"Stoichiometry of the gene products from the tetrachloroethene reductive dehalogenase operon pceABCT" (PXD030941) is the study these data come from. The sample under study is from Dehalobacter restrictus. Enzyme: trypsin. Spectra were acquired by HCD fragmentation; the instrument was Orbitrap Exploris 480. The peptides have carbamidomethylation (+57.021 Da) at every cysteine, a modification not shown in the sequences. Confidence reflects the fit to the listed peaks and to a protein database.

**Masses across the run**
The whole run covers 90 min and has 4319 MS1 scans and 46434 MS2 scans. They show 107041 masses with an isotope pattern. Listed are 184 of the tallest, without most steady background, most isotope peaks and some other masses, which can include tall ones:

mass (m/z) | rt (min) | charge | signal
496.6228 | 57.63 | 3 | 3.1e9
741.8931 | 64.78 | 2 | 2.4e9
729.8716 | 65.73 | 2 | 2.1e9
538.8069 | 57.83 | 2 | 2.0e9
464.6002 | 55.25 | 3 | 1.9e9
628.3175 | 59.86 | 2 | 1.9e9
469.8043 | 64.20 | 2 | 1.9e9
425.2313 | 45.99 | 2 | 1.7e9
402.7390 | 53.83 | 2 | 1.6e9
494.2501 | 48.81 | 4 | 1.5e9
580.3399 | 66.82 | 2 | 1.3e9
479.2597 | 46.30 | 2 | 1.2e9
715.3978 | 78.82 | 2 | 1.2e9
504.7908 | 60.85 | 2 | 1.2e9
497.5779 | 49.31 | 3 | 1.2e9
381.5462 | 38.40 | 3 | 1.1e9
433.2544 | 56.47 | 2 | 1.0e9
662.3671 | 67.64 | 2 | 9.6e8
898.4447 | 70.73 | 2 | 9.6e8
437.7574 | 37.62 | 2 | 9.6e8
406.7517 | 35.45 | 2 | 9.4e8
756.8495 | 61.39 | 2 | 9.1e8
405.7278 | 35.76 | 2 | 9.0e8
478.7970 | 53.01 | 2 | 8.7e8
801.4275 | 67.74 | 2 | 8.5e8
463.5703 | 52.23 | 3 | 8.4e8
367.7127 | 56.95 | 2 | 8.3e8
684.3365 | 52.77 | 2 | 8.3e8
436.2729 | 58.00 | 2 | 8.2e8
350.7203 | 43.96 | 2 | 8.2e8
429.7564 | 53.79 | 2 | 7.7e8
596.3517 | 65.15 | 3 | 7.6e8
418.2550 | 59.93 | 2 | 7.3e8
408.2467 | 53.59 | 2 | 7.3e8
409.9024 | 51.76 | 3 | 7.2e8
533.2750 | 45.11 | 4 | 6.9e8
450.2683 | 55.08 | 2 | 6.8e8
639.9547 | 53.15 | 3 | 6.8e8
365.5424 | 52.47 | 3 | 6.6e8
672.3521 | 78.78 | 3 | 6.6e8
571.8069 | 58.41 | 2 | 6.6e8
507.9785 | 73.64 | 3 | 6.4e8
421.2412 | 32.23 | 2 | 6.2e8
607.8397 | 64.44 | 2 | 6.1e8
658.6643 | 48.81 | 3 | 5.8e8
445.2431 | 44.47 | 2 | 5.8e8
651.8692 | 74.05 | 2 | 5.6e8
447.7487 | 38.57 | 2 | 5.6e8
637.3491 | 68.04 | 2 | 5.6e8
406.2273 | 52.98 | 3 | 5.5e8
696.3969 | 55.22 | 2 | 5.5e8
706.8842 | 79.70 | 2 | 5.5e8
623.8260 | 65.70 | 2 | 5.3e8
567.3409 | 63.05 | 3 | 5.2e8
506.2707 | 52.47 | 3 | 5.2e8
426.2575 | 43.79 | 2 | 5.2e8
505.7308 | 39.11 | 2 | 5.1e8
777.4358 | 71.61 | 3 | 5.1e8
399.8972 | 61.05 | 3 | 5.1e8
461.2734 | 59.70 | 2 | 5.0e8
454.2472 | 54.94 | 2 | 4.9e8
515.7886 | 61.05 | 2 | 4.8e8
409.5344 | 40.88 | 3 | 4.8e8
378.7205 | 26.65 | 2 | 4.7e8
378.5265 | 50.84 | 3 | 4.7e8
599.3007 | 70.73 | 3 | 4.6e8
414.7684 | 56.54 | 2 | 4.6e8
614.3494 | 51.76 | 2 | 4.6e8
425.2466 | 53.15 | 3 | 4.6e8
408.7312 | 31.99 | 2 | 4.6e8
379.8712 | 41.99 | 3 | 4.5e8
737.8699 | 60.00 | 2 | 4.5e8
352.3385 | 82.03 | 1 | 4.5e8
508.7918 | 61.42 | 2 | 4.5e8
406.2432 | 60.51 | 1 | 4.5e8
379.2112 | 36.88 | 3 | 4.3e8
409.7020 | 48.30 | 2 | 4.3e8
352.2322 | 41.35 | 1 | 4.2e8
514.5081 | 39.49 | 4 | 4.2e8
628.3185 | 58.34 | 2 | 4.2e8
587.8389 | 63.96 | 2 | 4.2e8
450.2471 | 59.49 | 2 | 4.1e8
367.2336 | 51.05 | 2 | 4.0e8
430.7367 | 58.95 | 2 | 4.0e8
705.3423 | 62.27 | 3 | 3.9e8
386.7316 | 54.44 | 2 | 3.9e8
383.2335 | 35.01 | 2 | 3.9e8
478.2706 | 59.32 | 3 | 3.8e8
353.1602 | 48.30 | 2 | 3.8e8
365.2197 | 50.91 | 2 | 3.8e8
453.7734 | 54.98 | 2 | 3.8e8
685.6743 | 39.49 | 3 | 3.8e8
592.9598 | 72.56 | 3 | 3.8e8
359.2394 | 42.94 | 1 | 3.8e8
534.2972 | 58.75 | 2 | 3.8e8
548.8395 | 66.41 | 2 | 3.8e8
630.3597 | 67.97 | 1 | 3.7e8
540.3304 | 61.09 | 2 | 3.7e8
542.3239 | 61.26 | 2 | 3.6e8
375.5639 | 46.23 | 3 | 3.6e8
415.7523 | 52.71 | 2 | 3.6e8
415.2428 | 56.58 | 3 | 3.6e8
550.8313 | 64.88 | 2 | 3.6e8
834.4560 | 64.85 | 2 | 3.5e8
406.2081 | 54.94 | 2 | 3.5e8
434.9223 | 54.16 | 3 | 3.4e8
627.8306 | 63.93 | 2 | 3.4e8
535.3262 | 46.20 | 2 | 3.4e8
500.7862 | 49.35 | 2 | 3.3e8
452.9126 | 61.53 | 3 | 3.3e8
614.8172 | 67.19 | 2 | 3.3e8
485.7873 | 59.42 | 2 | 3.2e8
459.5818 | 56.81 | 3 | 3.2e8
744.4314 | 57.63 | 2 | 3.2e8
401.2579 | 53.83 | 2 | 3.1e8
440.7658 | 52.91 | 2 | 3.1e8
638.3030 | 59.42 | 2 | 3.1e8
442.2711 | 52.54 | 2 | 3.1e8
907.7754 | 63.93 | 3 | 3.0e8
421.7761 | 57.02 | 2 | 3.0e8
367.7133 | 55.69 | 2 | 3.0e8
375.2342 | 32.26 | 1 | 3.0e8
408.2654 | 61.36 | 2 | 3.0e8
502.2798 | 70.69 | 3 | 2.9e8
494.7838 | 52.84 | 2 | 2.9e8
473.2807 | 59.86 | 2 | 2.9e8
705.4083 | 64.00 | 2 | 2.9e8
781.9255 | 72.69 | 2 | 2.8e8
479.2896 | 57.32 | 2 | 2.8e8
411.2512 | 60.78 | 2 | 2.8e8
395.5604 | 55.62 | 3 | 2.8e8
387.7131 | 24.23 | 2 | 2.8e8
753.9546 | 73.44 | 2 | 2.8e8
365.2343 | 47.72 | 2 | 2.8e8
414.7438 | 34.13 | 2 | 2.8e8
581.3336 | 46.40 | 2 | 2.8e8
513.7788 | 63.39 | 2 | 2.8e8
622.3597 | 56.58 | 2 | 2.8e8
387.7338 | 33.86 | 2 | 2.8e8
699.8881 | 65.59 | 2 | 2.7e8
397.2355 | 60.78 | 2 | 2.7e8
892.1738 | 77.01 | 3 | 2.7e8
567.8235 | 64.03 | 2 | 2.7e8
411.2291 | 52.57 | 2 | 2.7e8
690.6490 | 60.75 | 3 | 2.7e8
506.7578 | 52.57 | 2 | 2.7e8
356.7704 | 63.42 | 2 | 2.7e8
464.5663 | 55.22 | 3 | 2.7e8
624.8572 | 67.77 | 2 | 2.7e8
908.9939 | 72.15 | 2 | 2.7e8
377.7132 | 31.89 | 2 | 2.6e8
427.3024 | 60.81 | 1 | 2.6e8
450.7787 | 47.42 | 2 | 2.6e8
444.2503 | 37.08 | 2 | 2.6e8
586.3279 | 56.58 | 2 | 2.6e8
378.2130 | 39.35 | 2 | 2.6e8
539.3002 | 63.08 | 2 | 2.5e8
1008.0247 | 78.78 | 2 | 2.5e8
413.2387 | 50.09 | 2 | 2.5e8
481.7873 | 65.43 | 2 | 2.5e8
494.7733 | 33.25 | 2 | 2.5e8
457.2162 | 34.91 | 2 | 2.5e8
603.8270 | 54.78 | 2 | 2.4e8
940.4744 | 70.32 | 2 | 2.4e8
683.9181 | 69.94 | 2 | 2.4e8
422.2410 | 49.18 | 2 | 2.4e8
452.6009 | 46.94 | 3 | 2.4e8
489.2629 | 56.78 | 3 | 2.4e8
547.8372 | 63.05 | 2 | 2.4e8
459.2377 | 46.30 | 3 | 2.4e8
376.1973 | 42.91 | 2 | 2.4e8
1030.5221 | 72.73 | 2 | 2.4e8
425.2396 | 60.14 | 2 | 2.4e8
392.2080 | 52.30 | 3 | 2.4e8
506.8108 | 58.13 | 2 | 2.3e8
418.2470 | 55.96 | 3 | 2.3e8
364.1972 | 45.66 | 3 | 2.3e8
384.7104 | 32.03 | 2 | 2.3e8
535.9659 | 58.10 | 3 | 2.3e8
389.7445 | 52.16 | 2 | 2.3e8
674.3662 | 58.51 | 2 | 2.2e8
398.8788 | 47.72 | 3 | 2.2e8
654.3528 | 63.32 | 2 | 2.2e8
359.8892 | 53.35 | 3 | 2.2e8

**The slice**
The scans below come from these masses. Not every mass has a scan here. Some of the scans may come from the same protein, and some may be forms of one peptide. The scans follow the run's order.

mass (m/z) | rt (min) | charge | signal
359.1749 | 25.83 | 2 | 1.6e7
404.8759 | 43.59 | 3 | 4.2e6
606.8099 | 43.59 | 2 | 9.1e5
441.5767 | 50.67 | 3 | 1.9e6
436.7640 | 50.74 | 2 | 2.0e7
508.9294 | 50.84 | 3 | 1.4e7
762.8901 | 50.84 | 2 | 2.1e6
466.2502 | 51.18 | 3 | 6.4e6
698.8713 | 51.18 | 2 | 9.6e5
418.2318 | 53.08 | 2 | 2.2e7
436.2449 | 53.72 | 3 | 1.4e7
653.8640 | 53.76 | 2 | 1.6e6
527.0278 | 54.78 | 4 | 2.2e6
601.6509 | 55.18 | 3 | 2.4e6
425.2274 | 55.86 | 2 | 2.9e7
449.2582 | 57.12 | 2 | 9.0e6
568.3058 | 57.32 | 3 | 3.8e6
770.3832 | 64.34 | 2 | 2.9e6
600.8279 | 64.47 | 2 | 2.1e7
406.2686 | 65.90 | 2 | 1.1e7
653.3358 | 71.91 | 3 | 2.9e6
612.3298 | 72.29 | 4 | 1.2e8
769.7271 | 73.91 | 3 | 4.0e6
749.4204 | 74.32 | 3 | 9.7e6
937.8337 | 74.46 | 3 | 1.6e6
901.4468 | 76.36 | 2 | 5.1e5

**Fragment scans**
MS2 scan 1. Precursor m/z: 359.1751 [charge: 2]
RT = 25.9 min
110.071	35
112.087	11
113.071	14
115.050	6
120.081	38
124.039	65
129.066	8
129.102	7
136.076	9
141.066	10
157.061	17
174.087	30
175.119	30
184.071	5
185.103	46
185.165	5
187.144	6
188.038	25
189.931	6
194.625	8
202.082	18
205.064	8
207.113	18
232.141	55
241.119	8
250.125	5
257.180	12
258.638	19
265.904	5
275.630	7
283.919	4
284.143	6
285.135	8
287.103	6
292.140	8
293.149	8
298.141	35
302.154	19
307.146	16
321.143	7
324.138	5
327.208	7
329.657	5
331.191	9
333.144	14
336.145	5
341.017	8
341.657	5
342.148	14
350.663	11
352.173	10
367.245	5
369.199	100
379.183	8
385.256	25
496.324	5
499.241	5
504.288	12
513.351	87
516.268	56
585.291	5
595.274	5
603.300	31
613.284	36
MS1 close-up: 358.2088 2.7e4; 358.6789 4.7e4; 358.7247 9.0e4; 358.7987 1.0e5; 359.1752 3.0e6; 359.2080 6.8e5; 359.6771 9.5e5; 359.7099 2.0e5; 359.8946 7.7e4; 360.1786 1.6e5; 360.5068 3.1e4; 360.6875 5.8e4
Peptide: not identified

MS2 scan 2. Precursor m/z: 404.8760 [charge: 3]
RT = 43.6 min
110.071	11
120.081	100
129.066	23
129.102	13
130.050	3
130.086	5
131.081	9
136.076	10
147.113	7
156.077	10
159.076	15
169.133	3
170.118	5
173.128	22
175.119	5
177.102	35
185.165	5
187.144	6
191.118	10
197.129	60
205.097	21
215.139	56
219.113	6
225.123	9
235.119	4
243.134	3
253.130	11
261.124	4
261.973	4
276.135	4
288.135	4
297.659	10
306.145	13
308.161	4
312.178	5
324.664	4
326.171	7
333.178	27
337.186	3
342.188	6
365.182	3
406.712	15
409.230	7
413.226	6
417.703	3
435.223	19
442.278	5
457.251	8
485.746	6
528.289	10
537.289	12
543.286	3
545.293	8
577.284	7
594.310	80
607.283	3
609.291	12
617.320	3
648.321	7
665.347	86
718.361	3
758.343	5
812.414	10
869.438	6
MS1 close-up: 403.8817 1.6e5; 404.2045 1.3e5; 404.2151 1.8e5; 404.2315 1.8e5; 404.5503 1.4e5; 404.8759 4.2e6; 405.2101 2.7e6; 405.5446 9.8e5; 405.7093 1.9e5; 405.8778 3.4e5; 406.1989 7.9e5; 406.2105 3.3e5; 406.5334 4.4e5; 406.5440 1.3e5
Peptide: EITGFAGQRPH
Confidence: confident, 99%
Next best: -
From: Histidinol-phosphatase (GQ588_11445, A0A857DLE1)
Ion assignments:
110.071,immonium H
120.081,immonium F
129.066,internal-AG
131.081,internal-TG-CO
156.077,y1
159.076,internal-TG
177.102,internal-GF-CO
191.118,internal-FA-CO
205.097,internal-GF
215.139,a2
219.113,internal-FA
225.123,b2-H2O
235.119,y2-H2O
243.134,b2
253.130,y2
276.135,internal-GFA
288.135,internal-TGF-H2O
297.659,y5^2
306.145,internal-TGF
324.664,y6-NH3^2
326.171,b3-H2O
333.178,y6^2
342.188,internal-GQR
406.712,y7^2
409.230,y3
413.226,internal-AGQR
435.223,y8^2
485.746,y9^2
537.289,y4
577.284,y5-NH3
594.310,y5
648.321,y6-NH3
665.347,y6
812.414,y7
869.438,y8

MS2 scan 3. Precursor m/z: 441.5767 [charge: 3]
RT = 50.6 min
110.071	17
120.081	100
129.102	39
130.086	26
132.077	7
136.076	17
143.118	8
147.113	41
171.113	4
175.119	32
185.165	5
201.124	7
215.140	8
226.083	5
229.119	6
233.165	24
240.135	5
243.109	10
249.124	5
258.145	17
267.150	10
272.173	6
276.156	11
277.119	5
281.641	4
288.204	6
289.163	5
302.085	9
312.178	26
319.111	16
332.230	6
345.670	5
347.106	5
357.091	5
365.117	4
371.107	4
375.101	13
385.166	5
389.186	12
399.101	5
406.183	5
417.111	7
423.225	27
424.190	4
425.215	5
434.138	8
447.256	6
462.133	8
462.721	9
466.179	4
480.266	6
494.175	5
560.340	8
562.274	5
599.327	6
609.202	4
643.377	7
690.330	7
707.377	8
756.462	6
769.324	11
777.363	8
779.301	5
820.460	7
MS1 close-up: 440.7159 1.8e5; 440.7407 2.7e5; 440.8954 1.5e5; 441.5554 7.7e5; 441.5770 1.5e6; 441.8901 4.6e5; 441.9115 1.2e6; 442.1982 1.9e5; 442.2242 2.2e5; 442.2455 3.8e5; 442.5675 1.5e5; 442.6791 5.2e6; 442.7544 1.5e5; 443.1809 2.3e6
Peptide: FINQIM(+15.99)LDGKK
Confidence: confident, 99%
Next best: -
Ion assignments:
120.081,immonium F
129.102,y1-H2O
130.086,y1-NH3
147.113,y1
233.165,a2
332.230,y3
389.186,internal-QIM(+15.99)
447.256,y4
560.340,y5
643.377,y6-CH4SO
707.377,y6
756.462,y7-CH4SO
820.460,y7

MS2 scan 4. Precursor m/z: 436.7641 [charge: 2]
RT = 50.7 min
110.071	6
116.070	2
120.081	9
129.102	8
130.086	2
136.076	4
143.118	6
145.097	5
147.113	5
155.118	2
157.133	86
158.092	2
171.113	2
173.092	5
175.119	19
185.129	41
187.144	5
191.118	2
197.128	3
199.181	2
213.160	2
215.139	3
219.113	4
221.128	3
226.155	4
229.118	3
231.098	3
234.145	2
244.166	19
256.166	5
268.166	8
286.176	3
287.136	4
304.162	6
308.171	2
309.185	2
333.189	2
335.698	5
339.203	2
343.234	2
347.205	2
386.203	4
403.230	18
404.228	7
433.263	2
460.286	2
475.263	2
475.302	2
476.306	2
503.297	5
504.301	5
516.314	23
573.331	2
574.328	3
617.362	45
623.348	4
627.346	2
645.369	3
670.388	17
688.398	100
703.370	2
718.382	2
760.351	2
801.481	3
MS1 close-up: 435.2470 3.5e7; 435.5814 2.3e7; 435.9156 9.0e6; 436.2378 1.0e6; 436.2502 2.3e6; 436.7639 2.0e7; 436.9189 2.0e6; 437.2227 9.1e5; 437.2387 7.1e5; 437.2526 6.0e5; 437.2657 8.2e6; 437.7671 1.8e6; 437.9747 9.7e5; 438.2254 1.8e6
Peptide: ALATLVER
Confidence: confident, 99%
Next best: -
From: Segregation and condensation protein B (scpB, A0A857DIY1)
Ion assignments:
145.097,internal-AT-CO
157.133,a2
158.092,y1-NH3
173.092,internal-AT
175.119,y1
185.129,b2
187.144,internal-TL-CO
197.128,internal-TL-H2O
213.160,internal-LV
215.139,internal-TL
229.118,internal-VE
256.166,b3
268.166,internal-LAT-H2O
286.176,internal-LAT
287.136,y2-NH3
304.162,y2
309.185,y5^2
335.698,y6-H2O^2
339.203,b4-H2O
386.203,y3-NH3
403.230,y3
516.314,y4
617.362,y5
670.388,y6-H2O
688.398,y6
801.481,y7

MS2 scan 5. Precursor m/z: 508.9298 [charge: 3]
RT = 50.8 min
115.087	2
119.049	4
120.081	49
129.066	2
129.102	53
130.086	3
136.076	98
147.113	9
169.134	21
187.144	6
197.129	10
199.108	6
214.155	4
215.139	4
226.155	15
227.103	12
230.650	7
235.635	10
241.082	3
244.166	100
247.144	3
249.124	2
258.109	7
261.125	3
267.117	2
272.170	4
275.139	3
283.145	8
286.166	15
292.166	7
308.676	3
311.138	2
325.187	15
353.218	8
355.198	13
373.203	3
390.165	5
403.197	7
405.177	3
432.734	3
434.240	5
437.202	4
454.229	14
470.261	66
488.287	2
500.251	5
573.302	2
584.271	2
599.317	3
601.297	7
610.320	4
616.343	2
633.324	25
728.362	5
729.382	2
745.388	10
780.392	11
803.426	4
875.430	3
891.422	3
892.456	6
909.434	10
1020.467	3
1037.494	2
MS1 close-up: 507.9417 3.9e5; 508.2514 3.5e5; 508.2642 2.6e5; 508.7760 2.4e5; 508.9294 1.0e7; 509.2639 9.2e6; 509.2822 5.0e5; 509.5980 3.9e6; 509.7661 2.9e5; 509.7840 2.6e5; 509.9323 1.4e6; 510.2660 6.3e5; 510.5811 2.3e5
Peptide: YKPVQEFYPEPK
Confidence: confident, 99%
Next best: -
From: Histidinol-phosphatase (GQ588_11445, A0A857DLE1)
Ion assignments:
120.081,immonium F
129.102,y1-H2O
130.086,y1-NH3
136.076,immonium Y
147.113,y1
169.134,internal-PV-CO
197.129,internal-PV
199.108,internal-PE-CO
226.155,y2-H2O
227.103,internal-PE
235.635,y4^2
244.166,y2
258.109,internal-QE
261.125,internal-YP
275.139,b2-NH3
283.145,internal-FY-CO
292.166,b2
308.676,b5^2
311.138,internal-FY
325.187,internal-PVQ
355.198,y3-H2O
390.165,internal-YPE
405.177,internal-QEF
454.229,internal-PVQE
470.261,y4
488.287,b4
599.317,b5-NH3
601.297,internal-PVQEF
616.343,b5
633.324,y5
728.362,b6-NH3
745.388,b6
780.392,y6
875.430,b7-NH3
891.422,y7-H2O
892.456,b7
909.434,y7
1020.467,y8-NH3
1037.494,y8

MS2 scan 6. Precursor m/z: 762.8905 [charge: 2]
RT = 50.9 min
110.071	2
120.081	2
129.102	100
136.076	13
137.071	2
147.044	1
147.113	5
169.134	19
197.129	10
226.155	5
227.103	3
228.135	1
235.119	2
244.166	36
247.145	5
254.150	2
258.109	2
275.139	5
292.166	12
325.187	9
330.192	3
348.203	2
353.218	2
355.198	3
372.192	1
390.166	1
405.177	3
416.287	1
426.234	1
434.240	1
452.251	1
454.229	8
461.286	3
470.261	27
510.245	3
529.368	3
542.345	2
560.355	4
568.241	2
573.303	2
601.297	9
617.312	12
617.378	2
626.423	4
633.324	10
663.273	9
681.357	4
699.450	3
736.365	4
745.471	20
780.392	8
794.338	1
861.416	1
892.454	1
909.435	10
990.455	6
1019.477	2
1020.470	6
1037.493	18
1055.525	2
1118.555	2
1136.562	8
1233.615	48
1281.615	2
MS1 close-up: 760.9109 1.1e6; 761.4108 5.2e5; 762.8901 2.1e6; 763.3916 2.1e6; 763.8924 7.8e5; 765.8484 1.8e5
Same neutral mass as scan 5, at another charge and at about the same time. Shared peaks include that scan's b7, y1, y2, y4, y5, y6, y7 and y8.
Peptide: YKPVQEFYPEPK
Confidence: confident, 99%
Next best: -
From: Histidinol-phosphatase (GQ588_11445, A0A857DLE1)
Ion assignments:
120.081,immonium F
129.102,y1-H2O
136.076,immonium Y
147.113,y1
169.134,internal-PV-CO
197.129,internal-PV
226.155,y2-H2O
227.103,internal-PE
228.135,internal-VQ
244.166,y2
258.109,internal-QE
275.139,b2-NH3
292.166,b2
325.187,internal-PVQ
355.198,y3-H2O
372.192,b3-NH3
390.166,internal-YPE
405.177,internal-QEF
452.251,y4-H2O
454.229,internal-PVQE
470.261,y4
510.245,y8-H2O^2
568.241,internal-QEFY
601.297,internal-PVQEF
617.312,y10^2
633.324,y5
681.357,y11^2
780.392,y6
892.454,b7
909.435,y7
1019.477,y8-H2O
1020.470,y8-NH3
1037.493,y8
1055.525,b8
1118.555,y9-H2O
1136.562,y9
1233.615,y10
1281.615,b10

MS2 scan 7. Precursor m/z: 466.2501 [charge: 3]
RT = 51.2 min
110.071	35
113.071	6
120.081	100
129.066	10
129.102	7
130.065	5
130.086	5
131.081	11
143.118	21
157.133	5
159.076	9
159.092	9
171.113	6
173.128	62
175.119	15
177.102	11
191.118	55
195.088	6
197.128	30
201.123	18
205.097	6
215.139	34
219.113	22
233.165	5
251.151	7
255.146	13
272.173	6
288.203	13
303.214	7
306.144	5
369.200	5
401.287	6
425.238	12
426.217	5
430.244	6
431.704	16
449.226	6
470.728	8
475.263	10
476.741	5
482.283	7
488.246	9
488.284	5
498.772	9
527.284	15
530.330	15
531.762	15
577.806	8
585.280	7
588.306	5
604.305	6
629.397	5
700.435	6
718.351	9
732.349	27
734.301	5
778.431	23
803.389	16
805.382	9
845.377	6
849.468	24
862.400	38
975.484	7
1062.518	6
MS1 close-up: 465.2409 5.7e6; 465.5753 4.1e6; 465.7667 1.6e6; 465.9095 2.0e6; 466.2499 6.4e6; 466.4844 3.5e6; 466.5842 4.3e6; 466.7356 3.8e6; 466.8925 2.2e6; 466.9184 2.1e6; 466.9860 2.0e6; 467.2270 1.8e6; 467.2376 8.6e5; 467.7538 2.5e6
Compared with scan 2, the neutral mass is about 184.12 Da heavier. Moved by the same mass, divided by the ion's charge: scan 2's y5 to 778.431 (y7 here), y6 to 849.468 (y8 here), y6^2 to 425.238 (y8^2 here), y7^2 to 498.772 (y9^2 here), y8^2 to 527.284 (y10^2 here).
Peptide: EITGFAGQRPHAL
Confidence: probable, 85%
Next best: other - unlikely, 15%
From: Histidinol-phosphatase (GQ588_11445, A0A857DLE1)
Ion assignments:
110.071,immonium H
120.081,immonium F
215.139,a2
306.144,internal-TGF
425.238,y8^2
498.772,y9^2
527.284,y10^2
577.806,y11^2
778.431,y7
849.468,y8

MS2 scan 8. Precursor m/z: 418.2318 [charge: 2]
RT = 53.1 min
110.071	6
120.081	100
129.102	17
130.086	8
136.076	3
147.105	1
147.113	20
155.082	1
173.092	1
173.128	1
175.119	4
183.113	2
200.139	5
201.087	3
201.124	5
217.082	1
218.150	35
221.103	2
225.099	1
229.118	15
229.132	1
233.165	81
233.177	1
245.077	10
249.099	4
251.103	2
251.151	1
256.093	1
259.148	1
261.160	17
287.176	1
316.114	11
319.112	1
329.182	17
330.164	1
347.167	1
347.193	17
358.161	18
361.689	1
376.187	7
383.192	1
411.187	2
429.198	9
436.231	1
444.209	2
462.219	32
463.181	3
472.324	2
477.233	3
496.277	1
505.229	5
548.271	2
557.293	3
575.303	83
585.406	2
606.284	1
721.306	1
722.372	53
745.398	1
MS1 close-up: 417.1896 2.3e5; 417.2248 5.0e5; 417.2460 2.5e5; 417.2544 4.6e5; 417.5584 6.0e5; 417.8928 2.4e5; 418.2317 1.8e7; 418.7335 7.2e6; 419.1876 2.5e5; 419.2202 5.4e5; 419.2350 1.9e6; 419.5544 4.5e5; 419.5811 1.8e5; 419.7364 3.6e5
Peptide: LFLDEAK
Confidence: confident, 99%
Next best: -
From: Histidinol-phosphatase (GQ588_11445, A0A857DLE1)
Ion assignments:
120.081,immonium F
129.102,y1-H2O
130.086,y1-NH3
147.113,y1
173.092,internal-EA-CO
200.139,y2-H2O
201.087,internal-EA
201.124,y2-NH3
217.082,internal-DE-CO
218.150,y2
229.118,internal-LD
233.165,a2
245.077,internal-DE
261.160,b2
316.114,internal-DEA
329.182,y3-H2O
330.164,y3-NH3
347.193,y3
358.161,internal-LDE
361.689,y6^2
376.187,internal-FLD
429.198,internal-LDEA
444.209,y4-H2O
462.219,y4
505.229,internal-FLDE
557.293,y5-H2O
575.303,y5
722.372,y6

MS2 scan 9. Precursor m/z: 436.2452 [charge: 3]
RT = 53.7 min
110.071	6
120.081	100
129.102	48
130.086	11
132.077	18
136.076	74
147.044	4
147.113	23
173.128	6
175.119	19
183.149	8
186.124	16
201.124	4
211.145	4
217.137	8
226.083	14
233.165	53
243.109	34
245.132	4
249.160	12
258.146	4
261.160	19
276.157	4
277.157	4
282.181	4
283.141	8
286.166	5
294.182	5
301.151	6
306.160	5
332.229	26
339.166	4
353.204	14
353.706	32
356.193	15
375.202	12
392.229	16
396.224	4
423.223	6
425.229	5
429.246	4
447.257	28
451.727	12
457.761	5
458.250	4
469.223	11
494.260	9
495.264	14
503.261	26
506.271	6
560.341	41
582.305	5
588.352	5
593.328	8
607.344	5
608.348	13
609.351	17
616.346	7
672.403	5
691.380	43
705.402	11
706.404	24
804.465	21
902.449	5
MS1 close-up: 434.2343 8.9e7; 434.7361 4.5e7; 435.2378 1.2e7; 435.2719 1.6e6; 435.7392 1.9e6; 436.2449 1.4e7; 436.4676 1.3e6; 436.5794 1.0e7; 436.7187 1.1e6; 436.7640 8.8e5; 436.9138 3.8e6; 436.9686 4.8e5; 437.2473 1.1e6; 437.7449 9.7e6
Relative to scan 3, the neutral mass is about 15.99 Da lighter. The peaks in common include scan 3's y1, y3, y4 and y5. Moved by the same mass: scan 3's y6 to 691.380, y7 to 804.465.
Peptide: FINQIMLDGKK
Confidence: confident, 99%
Next best: -
Ion assignments:
120.081,immonium F
129.102,y1-H2O
130.086,y1-NH3
147.113,y1
186.124,internal-GK
217.137,internal-IM-CO
233.165,a2
243.109,internal-NQ
245.132,internal-IM
261.160,b2
301.151,internal-DGK
332.229,y3
356.193,internal-INQ
375.202,b3
429.246,y4-H2O
447.257,y4
457.761,y8-H2O^2
458.250,y8-NH3^2
503.261,b4
560.341,y5
588.352,a5
616.346,b5
691.380,y6
804.465,y7

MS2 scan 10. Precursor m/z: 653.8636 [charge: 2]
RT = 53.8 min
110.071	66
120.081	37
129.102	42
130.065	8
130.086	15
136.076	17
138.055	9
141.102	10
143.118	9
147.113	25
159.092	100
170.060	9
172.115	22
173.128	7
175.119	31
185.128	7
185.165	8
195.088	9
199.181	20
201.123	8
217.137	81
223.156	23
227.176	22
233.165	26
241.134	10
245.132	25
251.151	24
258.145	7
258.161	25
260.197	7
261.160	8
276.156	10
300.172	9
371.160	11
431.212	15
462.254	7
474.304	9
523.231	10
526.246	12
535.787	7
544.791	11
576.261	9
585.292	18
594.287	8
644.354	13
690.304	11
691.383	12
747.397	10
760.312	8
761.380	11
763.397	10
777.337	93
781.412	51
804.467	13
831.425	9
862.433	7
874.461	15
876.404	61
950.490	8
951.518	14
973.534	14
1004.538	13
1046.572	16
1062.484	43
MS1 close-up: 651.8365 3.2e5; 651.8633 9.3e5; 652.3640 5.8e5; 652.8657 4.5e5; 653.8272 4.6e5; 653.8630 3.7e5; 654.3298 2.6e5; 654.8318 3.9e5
The same neutral mass as scan 9, in a different charge state and at about the same time. Shared peaks include that scan's b2, y1, y6 and y7.
Peptide: FINQIMLDGKK
Confidence: probable, 90%
Next best: -
Ion assignments:
120.081,immonium F
129.102,y1-H2O
130.086,y1-NH3
147.113,y1
233.165,a2
261.160,b2
691.383,y6
804.467,y7
1046.572,y9

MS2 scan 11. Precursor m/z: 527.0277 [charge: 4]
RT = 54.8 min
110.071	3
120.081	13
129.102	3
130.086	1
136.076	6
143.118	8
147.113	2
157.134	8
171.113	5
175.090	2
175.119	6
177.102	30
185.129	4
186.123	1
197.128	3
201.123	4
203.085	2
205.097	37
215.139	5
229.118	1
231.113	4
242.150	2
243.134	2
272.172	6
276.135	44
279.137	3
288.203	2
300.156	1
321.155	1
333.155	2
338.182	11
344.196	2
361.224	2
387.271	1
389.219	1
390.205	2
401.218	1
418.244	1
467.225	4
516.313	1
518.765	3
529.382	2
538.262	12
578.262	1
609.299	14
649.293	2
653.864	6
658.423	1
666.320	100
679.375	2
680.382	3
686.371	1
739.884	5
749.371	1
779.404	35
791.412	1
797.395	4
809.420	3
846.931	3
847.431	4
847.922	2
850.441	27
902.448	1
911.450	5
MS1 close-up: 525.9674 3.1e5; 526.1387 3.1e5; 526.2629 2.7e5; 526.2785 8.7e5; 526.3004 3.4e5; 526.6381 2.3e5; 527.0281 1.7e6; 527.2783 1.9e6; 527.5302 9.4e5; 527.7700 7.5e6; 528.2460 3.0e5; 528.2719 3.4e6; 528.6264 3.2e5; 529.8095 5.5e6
Peptide: IGLEVDYREENEELIRK
Confidence: probable, 90%
Next best: -
From: Histidinol-phosphatase (GQ588_11445, A0A857DLE1)
Ion assignments:
129.102,y1-H2O
130.086,y1-NH3
136.076,immonium Y
143.118,a2
147.113,y1
171.113,b2
529.382,y4
658.423,y5
739.884,y11^2
797.395,y12^2
846.931,y13^2
847.431,y13^2 M+1
902.448,y14-H2O^2
911.450,y14^2

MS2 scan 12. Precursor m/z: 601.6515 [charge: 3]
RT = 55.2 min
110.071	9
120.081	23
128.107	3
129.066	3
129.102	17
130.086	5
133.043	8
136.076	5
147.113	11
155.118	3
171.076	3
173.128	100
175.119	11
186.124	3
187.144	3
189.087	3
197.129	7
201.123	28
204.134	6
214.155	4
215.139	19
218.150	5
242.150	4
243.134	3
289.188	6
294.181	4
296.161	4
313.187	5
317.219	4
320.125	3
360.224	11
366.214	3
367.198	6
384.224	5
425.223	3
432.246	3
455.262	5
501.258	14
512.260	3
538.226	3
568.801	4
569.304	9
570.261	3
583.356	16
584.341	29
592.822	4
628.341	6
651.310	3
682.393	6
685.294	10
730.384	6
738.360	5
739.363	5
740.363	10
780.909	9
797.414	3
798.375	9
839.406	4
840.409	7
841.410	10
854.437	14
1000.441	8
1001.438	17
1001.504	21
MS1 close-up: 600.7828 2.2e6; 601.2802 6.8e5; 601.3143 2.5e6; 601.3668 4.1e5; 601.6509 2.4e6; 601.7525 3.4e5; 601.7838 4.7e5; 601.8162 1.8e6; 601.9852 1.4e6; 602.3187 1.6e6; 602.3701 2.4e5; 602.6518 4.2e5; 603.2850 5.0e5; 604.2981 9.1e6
Relative to scan 7, this peptide measures about 406.20 Da heavier. Moved by the same mass, divided by the ion's charge: scan 7's y8^2 to 628.341 (y11^2 here), y10^2 to 730.384 (y13^2 here), y11^2 to 780.909 (y14^2 here).
Peptide: EITGFAGQRPHALMFK
Confidence: probable, 90%
Next best: -
From: Histidinol-phosphatase (GQ588_11445, A0A857DLE1)
Ion assignments:
110.071,immonium H
120.081,immonium F
129.102,y1-H2O
130.086,y1-NH3
147.113,y1
215.139,a2
243.134,b2
294.181,y2
425.223,y3
592.822,y10^2
628.341,y11^2
730.384,y13^2
780.909,y14^2

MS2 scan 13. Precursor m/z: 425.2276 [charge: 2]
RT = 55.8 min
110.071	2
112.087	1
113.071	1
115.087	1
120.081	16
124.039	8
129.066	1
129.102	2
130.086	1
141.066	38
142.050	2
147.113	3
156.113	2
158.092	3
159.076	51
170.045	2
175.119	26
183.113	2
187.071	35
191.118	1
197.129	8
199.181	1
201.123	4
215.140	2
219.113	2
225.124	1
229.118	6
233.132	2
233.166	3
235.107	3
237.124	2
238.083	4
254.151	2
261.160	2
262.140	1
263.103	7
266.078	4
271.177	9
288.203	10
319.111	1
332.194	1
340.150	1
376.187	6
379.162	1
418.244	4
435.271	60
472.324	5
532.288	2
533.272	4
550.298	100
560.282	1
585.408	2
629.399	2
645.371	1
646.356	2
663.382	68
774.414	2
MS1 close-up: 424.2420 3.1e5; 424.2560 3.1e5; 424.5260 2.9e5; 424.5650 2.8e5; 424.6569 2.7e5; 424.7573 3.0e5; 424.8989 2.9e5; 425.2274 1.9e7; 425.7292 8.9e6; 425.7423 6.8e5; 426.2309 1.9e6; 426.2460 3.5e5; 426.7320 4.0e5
Peptide: GEIDFIR
Confidence: confident, 99%
Next best: -
From: Segregation and condensation protein B (scpB, A0A857DIY1)
Ion assignments:
112.087,immonium R-NH3
120.081,immonium F
158.092,y1-NH3
159.076,a2
175.119,y1
187.071,b2
201.123,internal-ID-CO
229.118,internal-ID
233.166,internal-FI-CO
235.107,internal-DF-CO
261.160,internal-FI
263.103,internal-DF
271.177,y2-NH3
288.203,y2
332.194,y5^2
376.187,internal-IDF
418.244,y3-NH3
435.271,y3
532.288,y4-H2O
533.272,y4-NH3
550.298,y4
645.371,y5-H2O
646.356,y5-NH3
663.382,y5
774.414,y6-H2O

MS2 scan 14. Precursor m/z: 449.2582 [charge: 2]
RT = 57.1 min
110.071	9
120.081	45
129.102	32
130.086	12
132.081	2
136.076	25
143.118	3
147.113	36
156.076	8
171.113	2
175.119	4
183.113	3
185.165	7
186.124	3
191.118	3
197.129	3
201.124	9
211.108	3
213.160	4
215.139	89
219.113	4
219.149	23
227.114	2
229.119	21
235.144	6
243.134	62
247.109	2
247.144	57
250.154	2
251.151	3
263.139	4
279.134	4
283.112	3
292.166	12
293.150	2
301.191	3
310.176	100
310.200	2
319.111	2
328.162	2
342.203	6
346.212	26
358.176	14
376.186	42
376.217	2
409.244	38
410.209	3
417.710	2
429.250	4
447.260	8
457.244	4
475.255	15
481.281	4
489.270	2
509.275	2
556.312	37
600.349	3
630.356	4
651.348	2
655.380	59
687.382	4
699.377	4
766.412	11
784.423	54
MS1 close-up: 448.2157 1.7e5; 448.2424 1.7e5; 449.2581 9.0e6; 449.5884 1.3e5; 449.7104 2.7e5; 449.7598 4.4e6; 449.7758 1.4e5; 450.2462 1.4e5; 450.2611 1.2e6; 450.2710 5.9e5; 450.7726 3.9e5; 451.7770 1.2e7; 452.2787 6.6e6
Peptide: IEVFVYK
Confidence: confident, 99%
Next best: -
From: S1 RNA-binding domain-containing protein (GQ588_08280, A0A857DI79)
Ion assignments:
120.081,immonium F
129.102,y1-H2O
130.086,y1-NH3
136.076,immonium Y
147.113,y1
201.124,internal-EV-CO
211.108,internal-EV-H2O
215.139,a2
219.149,internal-VF-CO
229.119,internal-EV
235.144,internal-VY-CO
243.134,b2
247.144,internal-VF
263.139,internal-VY
292.166,y2-H2O
293.150,y2-NH3
310.176,y2
342.203,b3
346.212,internal-VFV
358.176,internal-EVF-H2O
376.186,internal-EVF
409.244,y3
410.209,internal-FVY
475.255,internal-EVFV
489.270,b4
509.275,internal-VFVY
556.312,y4
655.380,y5
766.412,y6-H2O
784.423,y6

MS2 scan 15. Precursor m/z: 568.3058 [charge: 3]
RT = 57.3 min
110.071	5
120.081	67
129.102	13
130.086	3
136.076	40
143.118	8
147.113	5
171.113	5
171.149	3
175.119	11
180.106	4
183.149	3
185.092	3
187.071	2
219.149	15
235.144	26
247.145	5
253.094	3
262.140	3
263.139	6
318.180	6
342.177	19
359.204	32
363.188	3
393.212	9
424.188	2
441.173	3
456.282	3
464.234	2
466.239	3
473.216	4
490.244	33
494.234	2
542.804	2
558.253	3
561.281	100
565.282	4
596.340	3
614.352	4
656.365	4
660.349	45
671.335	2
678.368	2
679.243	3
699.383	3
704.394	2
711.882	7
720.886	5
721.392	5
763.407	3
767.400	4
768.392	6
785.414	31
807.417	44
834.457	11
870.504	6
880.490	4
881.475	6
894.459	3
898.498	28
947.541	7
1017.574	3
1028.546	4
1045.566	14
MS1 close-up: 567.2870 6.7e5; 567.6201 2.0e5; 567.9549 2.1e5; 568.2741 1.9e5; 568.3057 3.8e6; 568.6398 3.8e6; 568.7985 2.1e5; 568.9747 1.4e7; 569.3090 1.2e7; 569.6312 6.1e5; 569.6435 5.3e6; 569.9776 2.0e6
Peptide: YVEGLGHLGVITTTDK
Confidence: confident, 99%
Next best: -
From: DUF4911 domain-containing protein (GQ588_06705, A0A857DGC9)
Ion assignments:
110.071,immonium H
129.102,y1-H2O
130.086,y1-NH3
136.076,immonium Y
147.113,y1
235.144,a2
262.140,y2
263.139,b2
363.188,y3
464.234,y4
542.804,y10^2
565.282,y5
656.365,y13^2
660.349,y6-H2O
678.368,y6
711.882,y14-H2O^2
720.886,y14^2
721.392,b14^2
834.457,y8
947.541,y9

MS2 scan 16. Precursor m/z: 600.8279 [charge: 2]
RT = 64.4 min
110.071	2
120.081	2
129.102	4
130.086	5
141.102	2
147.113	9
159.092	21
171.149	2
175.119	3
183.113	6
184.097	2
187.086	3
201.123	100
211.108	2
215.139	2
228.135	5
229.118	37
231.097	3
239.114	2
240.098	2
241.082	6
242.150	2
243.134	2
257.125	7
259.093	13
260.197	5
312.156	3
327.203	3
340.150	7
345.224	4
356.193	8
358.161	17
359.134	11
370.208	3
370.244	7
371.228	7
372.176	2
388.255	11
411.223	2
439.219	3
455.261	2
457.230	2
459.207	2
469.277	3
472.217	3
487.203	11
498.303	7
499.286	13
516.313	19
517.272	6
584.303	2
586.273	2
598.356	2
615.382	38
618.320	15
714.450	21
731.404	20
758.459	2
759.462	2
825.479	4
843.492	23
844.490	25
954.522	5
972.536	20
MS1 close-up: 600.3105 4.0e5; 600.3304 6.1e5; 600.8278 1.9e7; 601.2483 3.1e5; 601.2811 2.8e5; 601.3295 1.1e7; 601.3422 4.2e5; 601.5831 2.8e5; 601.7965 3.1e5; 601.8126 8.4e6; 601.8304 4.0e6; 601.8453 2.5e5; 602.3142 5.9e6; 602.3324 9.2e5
Peptide: DLEEVVQQLK
Confidence: confident, 99%
Next best: -
From: Histidinol-phosphatase (GQ588_11445, A0A857DLE1)
Ion assignments:
129.102,y1-H2O
130.086,y1-NH3
147.113,y1
201.123,a2
211.108,b2-H2O
215.139,internal-LE-CO
228.135,internal-VQ
229.118,b2
231.097,internal-EE-CO
241.082,internal-EE-H2O
242.150,internal-QL
243.134,internal-LE
257.125,internal-QQ
259.093,internal-EE
260.197,y2
327.203,internal-VVQ
340.150,b3-H2O
356.193,internal-VQQ
358.161,b3
370.208,internal-QQL
370.244,y3-H2O
371.228,y3-NH3
372.176,internal-LEE
388.255,y3
455.261,internal-VVQQ
457.230,internal-EEVV
459.207,a4
469.277,internal-VQQL
487.203,b4
498.303,y4-H2O
499.286,y4-NH3
516.313,y4
586.273,b5
598.356,y5-NH3
615.382,y5
714.450,y6
825.479,y7-H2O
843.492,y7
954.522,y8-H2O
972.536,y8
Likely also present: DGWLLTGDVAR, charge 2, m/z 601.81; its peaks: y1 175.119, y3 345.224, b3 359.134, b4 472.217, y5 517.272, y6 618.320, y7 731.404, y8 844.490

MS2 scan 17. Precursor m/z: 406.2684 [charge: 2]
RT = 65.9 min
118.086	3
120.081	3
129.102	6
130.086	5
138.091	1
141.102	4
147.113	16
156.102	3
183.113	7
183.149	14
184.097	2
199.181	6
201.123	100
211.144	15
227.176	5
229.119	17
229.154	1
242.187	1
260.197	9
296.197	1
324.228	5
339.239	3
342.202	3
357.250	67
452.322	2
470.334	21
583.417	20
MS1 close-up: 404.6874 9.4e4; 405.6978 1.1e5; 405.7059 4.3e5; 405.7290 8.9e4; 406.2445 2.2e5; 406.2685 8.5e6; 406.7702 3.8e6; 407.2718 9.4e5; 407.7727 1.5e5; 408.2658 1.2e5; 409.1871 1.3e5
Peptide: DLLLPLK
Confidence: probable, 90%
Next best: DIILPIK - unlikely, 5%
These differ only by I and L, which have the same mass.
From: S1 RNA-binding domain-containing protein (GQ588_08280, A0A857DI79)
Ion assignments for the leading candidate:
129.102,y1-H2O
130.086,y1-NH3
147.113,y1
183.149,internal-LP-CO
199.181,internal-LL-CO
201.123,a2
211.144,internal-LP
227.176,internal-LL
229.119,b2
242.187,y2-H2O
260.197,y2
324.228,internal-LLP
339.239,y3-H2O
342.202,b3
357.250,y3
452.322,y4-H2O
470.334,y4
583.417,y5

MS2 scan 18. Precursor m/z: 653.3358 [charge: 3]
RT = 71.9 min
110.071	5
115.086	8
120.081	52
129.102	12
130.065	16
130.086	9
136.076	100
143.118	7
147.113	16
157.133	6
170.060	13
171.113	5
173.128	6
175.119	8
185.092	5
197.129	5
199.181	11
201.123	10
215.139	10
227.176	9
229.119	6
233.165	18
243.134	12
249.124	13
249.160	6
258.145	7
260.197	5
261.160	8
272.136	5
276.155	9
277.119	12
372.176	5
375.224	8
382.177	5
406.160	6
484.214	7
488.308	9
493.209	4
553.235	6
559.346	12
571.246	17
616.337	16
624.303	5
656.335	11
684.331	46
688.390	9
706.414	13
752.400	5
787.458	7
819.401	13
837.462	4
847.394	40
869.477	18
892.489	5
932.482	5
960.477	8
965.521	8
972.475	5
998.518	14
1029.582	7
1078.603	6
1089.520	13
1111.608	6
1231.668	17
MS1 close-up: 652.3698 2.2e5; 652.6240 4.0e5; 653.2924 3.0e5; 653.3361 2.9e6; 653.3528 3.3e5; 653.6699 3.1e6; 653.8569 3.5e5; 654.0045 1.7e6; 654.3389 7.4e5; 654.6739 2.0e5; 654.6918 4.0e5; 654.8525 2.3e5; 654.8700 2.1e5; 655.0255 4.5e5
Peptide: RDPDSLYLEYFALVEK
Confidence: confident, 99%
Next best: -
From: Histidinol-phosphatase (GQ588_11445, A0A857DLE1)
Ion assignments:
120.081,immonium F
129.102,y1-H2O
130.086,y1-NH3
136.076,immonium Y
147.113,y1
173.128,internal-SL-CO
201.123,internal-SL
215.139,internal-LE-CO
229.119,internal-VE
243.134,internal-LE
258.145,y2-H2O
272.136,b2
276.155,y2
277.119,b5-H2O^2
375.224,y3
382.177,internal-YFA
484.214,b4
488.308,y4
553.235,b5-H2O
559.346,y5
571.246,b5
656.335,a6
684.331,b6
706.414,y6
819.401,a7
847.394,b7
869.477,y7
932.482,a8
960.477,b8
998.518,y8
1089.520,b9
1111.608,y9

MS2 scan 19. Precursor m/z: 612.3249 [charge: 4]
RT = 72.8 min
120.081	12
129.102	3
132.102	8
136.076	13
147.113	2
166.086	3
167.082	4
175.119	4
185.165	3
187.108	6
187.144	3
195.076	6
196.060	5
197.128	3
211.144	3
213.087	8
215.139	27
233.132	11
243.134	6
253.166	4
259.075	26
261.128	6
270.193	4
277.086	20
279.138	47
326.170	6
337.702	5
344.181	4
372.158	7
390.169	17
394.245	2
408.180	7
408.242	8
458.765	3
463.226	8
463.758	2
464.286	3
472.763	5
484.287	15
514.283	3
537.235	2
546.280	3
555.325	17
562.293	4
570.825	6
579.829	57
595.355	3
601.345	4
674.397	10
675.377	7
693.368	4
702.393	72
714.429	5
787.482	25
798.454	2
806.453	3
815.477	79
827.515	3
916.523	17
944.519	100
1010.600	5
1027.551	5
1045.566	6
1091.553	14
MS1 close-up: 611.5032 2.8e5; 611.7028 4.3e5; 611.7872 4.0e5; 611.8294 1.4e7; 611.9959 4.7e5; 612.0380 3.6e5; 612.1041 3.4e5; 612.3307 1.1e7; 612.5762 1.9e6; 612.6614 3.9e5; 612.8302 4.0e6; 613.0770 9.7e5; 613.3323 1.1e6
Peptide: DGPGRPILYGTTEDFLIHFGLK
Confidence: probable, 90%
Next best: -
From: Segregation and condensation protein B (scpB, A0A857DIY1)
Ion assignments:
120.081,immonium F
129.102,y1-H2O
136.076,immonium Y
147.113,y1
464.286,y4
601.345,y5
693.368,b7
714.429,y6
806.453,b8
827.515,y7
Likely also present: LRVDAFLEM(+15.99)L, charge 2, m/z 611.83; its peaks: y1 132.102, b2 270.193, y2 279.138, y3 408.180, b4 484.287, b5 555.325, b6 702.393, b7 815.477, b8 944.519, b9 1091.553

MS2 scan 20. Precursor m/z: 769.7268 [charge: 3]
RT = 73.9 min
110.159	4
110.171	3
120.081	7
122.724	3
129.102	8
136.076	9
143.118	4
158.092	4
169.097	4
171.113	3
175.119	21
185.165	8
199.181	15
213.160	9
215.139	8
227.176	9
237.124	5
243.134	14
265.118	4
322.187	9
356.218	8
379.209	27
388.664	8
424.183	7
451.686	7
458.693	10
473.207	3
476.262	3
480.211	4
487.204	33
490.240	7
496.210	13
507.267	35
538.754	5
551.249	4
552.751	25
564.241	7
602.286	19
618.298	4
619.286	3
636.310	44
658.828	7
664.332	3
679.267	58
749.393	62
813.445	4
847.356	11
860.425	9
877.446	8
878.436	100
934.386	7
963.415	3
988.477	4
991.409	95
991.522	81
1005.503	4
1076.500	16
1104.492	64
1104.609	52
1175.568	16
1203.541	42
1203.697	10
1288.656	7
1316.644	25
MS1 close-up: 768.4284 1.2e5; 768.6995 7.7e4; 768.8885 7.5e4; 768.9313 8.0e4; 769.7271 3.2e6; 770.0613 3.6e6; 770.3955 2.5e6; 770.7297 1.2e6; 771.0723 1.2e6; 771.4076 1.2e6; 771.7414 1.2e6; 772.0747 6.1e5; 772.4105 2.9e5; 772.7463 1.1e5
Peptide: DRYEDPASGLVLIELEQGFR
Confidence: confident, 99%
Next best: -
From: Segregation and condensation protein B (scpB, A0A857DIY1)
Ion assignments:
120.081,immonium F
136.076,immonium Y
143.118,internal-GL-CO
158.092,y1-NH3
169.097,internal-PA
171.113,internal-GL
175.119,y1
185.165,internal-LV-CO
199.181,internal-LI-CO
213.160,internal-LV
215.139,internal-IE-CO
227.176,internal-LI
243.134,internal-IE
322.187,y2
356.218,internal-LIE
379.209,y3
388.664,b6^2
424.183,b7^2
458.693,b8-H2O^2
487.204,b9-H2O^2
490.240,y4-NH3
496.210,b9^2
507.267,y4
552.751,b10^2
564.241,b4
602.286,b11^2
618.298,y5-H2O
619.286,y5-NH3
636.310,y5
658.828,b12^2
679.267,b5
749.393,y6
847.356,b7
860.425,y7-H2O
878.436,y7
934.386,b8
963.415,a9
991.409,b9
991.522,y8
1076.500,a10
1104.492,b10
1104.609,y9
1288.656,a12
1316.644,b12

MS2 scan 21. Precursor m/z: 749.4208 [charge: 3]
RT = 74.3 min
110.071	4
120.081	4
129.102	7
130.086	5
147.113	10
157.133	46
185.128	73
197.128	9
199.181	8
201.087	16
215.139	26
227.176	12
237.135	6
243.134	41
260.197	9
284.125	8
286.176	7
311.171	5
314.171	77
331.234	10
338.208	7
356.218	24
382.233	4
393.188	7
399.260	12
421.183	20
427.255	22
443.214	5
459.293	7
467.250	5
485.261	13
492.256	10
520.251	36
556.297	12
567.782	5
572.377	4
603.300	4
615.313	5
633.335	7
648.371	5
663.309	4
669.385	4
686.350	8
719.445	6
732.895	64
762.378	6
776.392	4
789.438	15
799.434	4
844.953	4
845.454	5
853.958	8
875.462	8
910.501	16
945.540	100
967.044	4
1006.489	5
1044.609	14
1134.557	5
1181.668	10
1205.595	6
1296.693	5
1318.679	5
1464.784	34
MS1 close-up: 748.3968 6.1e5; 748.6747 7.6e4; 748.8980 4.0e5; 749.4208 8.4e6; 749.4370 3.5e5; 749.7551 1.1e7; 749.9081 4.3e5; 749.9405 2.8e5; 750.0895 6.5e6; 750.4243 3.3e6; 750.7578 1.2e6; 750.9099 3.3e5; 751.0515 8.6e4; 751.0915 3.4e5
Peptide: IAEILEIPADHVPEFLQALK
Confidence: confident, 99%
Next best: -
From: Segregation and condensation protein B (scpB, A0A857DIY1)
Ion assignments:
110.071,immonium H
120.081,immonium F
129.102,y1-H2O
130.086,y1-NH3
147.113,y1
157.133,a2
185.128,b2
197.128,internal-VP
199.181,internal-IL-CO
201.087,internal-AE
215.139,internal-EI-CO
227.176,internal-IL
237.135,internal-HV
243.134,internal-EI
260.197,y2
284.125,internal-PAD
286.176,a3
314.171,b3
331.234,y3
338.208,internal-EIL-H2O
356.218,internal-EIL
399.260,a4
421.183,internal-PADH
427.255,b4
459.293,y4
485.261,internal-EILE
520.251,internal-PADHV
572.377,y5
615.313,internal-PEFLQ
669.385,b6
686.350,internal-PEFLQA
719.445,y6
732.895,y13^2
789.438,y14^2
844.953,y15-H2O^2
845.454,y15-NH3^2
853.958,y15^2
910.501,y16^2
945.540,y8
967.044,y17^2
1044.609,y9
1181.668,y10
1296.693,y11
1464.784,y13

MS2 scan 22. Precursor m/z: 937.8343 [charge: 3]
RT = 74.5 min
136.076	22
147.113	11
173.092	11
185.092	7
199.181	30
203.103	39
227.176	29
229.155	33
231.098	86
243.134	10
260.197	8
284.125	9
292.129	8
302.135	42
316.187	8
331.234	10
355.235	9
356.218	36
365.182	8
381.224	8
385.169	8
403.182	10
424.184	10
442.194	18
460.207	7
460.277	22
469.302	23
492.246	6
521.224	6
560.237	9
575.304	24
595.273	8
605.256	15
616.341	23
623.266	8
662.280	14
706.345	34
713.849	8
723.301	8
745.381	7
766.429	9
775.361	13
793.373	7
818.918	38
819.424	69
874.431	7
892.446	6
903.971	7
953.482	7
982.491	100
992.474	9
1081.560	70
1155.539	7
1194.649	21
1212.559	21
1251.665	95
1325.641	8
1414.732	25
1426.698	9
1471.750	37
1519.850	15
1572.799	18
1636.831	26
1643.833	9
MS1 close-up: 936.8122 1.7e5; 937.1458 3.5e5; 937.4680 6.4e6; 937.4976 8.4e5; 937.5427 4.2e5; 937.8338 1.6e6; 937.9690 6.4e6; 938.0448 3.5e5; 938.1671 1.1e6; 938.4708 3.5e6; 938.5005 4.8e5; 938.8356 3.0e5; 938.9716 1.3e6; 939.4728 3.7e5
Peptide: LLELIYQMGIPITLGSDAHEPSTVGR at M+1
Confidence: probable, 90%
Next best: -
From: Histidinol-phosphatase (GQ588_11445, A0A857DLE1)
Ion assignments:
136.076,immonium Y
199.181,a2
227.176,b2
356.218,b3
469.302,b4
616.341,y6
713.849,y14^2
745.381,y7
818.918,y16^2
819.424,y16^2 M+1
903.971,y18^2
953.482,y9
1155.539,y11
1212.559,y12
1325.641,y13
1426.698,y14
1636.831,y16

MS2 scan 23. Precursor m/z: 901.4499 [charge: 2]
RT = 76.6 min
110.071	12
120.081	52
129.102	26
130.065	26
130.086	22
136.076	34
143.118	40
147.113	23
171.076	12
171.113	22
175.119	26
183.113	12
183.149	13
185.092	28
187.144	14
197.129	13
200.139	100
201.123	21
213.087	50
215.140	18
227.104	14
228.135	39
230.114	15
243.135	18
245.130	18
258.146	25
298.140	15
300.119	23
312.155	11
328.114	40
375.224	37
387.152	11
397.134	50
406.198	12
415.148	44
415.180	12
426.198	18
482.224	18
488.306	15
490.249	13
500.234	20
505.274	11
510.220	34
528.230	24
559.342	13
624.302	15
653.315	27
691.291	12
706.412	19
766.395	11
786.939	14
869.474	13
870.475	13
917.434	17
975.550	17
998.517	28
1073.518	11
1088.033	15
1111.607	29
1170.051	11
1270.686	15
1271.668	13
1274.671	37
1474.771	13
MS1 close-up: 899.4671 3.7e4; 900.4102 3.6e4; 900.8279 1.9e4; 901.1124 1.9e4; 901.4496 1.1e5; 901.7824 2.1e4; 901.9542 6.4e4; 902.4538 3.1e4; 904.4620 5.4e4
Compared with scan 18, the neutral mass is about 156.10 Da lighter. Recurring here: that scan's y1, y3, y4, y5, y6, y7, y8 and y9. Shifted by that mass: scan 18's b4 to 328.114 (b3 here), b5 to 415.148 (b4 here), b6 to 528.230 (b5 here), b7 to 691.291 (b6 here).
Peptide: DPDSLYLEYFALVEK
Confidence: confident, 99%
Next best: -
From: Histidinol-phosphatase (GQ588_11445, A0A857DLE1)
Ion assignments:
120.081,immonium F
129.102,y1-H2O
130.086,y1-NH3
136.076,immonium Y
147.113,y1
183.113,internal-SL-H2O
185.092,a2
201.123,internal-SL
213.087,b2
215.140,internal-LE-CO
243.135,internal-LE
258.146,y2-H2O
300.119,a3
328.114,b3
375.224,y3
387.152,a4
397.134,b4-H2O
406.198,internal-YLE
415.148,b4
488.306,y4
500.234,a5
510.220,b5-H2O
528.230,b5
559.342,y5
691.291,b6
706.412,y6
869.474,y7
870.475,y7 M+1
998.517,y8
1111.607,y9
1274.671,y10
1474.771,y12

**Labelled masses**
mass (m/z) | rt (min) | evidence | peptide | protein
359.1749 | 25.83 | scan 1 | not assigned | -
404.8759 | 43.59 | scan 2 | EITGFAGQRPH | Histidinol-phosphatase (A0A857DLE1)
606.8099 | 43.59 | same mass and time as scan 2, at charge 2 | EITGFAGQRPH | Histidinol-phosphatase (A0A857DLE1)
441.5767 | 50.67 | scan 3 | FINQIM(+15.99)LDGKK | -
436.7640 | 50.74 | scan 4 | ALATLVER | scpB
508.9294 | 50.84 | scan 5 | YKPVQEFYPEPK | Histidinol-phosphatase (A0A857DLE1)
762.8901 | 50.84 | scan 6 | YKPVQEFYPEPK | Histidinol-phosphatase (A0A857DLE1)
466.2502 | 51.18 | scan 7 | EITGFAGQRPHAL | Histidinol-phosphatase (A0A857DLE1)
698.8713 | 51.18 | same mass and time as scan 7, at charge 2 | EITGFAGQRPHAL | Histidinol-phosphatase (A0A857DLE1)
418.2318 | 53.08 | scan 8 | LFLDEAK | Histidinol-phosphatase (A0A857DLE1)
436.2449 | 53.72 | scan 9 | FINQIMLDGKK | -
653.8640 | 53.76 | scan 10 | FINQIMLDGKK | -
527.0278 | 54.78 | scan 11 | IGLEVDYREENEELIRK | Histidinol-phosphatase (A0A857DLE1)
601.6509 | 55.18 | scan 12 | EITGFAGQRPHALMFK | Histidinol-phosphatase (A0A857DLE1)
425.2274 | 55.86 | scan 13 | GEIDFIR | scpB
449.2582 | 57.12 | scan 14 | IEVFVYK | S1 RNA-binding domain-containing protein (A0A857DI79)
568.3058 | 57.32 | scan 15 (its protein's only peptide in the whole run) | YVEGLGHLGVITTTDK | DUF4911 domain-containing protein (A0A857DGC9) (rests on one peptide)
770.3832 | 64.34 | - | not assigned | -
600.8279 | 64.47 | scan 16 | DLEEVVQQLK | Histidinol-phosphatase (A0A857DLE1)
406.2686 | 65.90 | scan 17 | DLLLPLK | S1 RNA-binding domain-containing protein (A0A857DI79)
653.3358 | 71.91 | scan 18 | RDPDSLYLEYFALVEK | Histidinol-phosphatase (A0A857DLE1)
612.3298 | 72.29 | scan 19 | DGPGRPILYGTTEDFLIHFGLK | scpB
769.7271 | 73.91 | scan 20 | DRYEDPASGLVLIELEQGFR | scpB
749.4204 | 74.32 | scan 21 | IAEILEIPADHVPEFLQALK | scpB
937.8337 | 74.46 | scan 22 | LLELIYQMGIPITLGSDAHEPSTVGR at M+1 | Histidinol-phosphatase (A0A857DLE1)
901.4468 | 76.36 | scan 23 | DPDSLYLEYFALVEK | Histidinol-phosphatase (A0A857DLE1)

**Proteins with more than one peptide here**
- Scans 2, 5, 6, 7, 8, 11, 12, 16, 18, 22 and 23: 10 peptides of Histidinol-phosphatase (GQ588_11445, A0A857DLE1). These scans cover residues 23-29, 67-83, 117-132, 185-232 and 238-253 of its 259 residues.
- Scans 4, 13, 19, 20 and 21: 5 peptides of Segregation and condensation protein B (scpB, A0A857DIY1). These scans cover residues 28-67, 109-115, 122-129 and 139-160 of its 178 residues.
- Scans 14 and 17: 2 peptides of S1 RNA-binding domain-containing protein (GQ588_08280, A0A857DI79). These scans cover residues 49-55 and 97-103 of its 278 residues.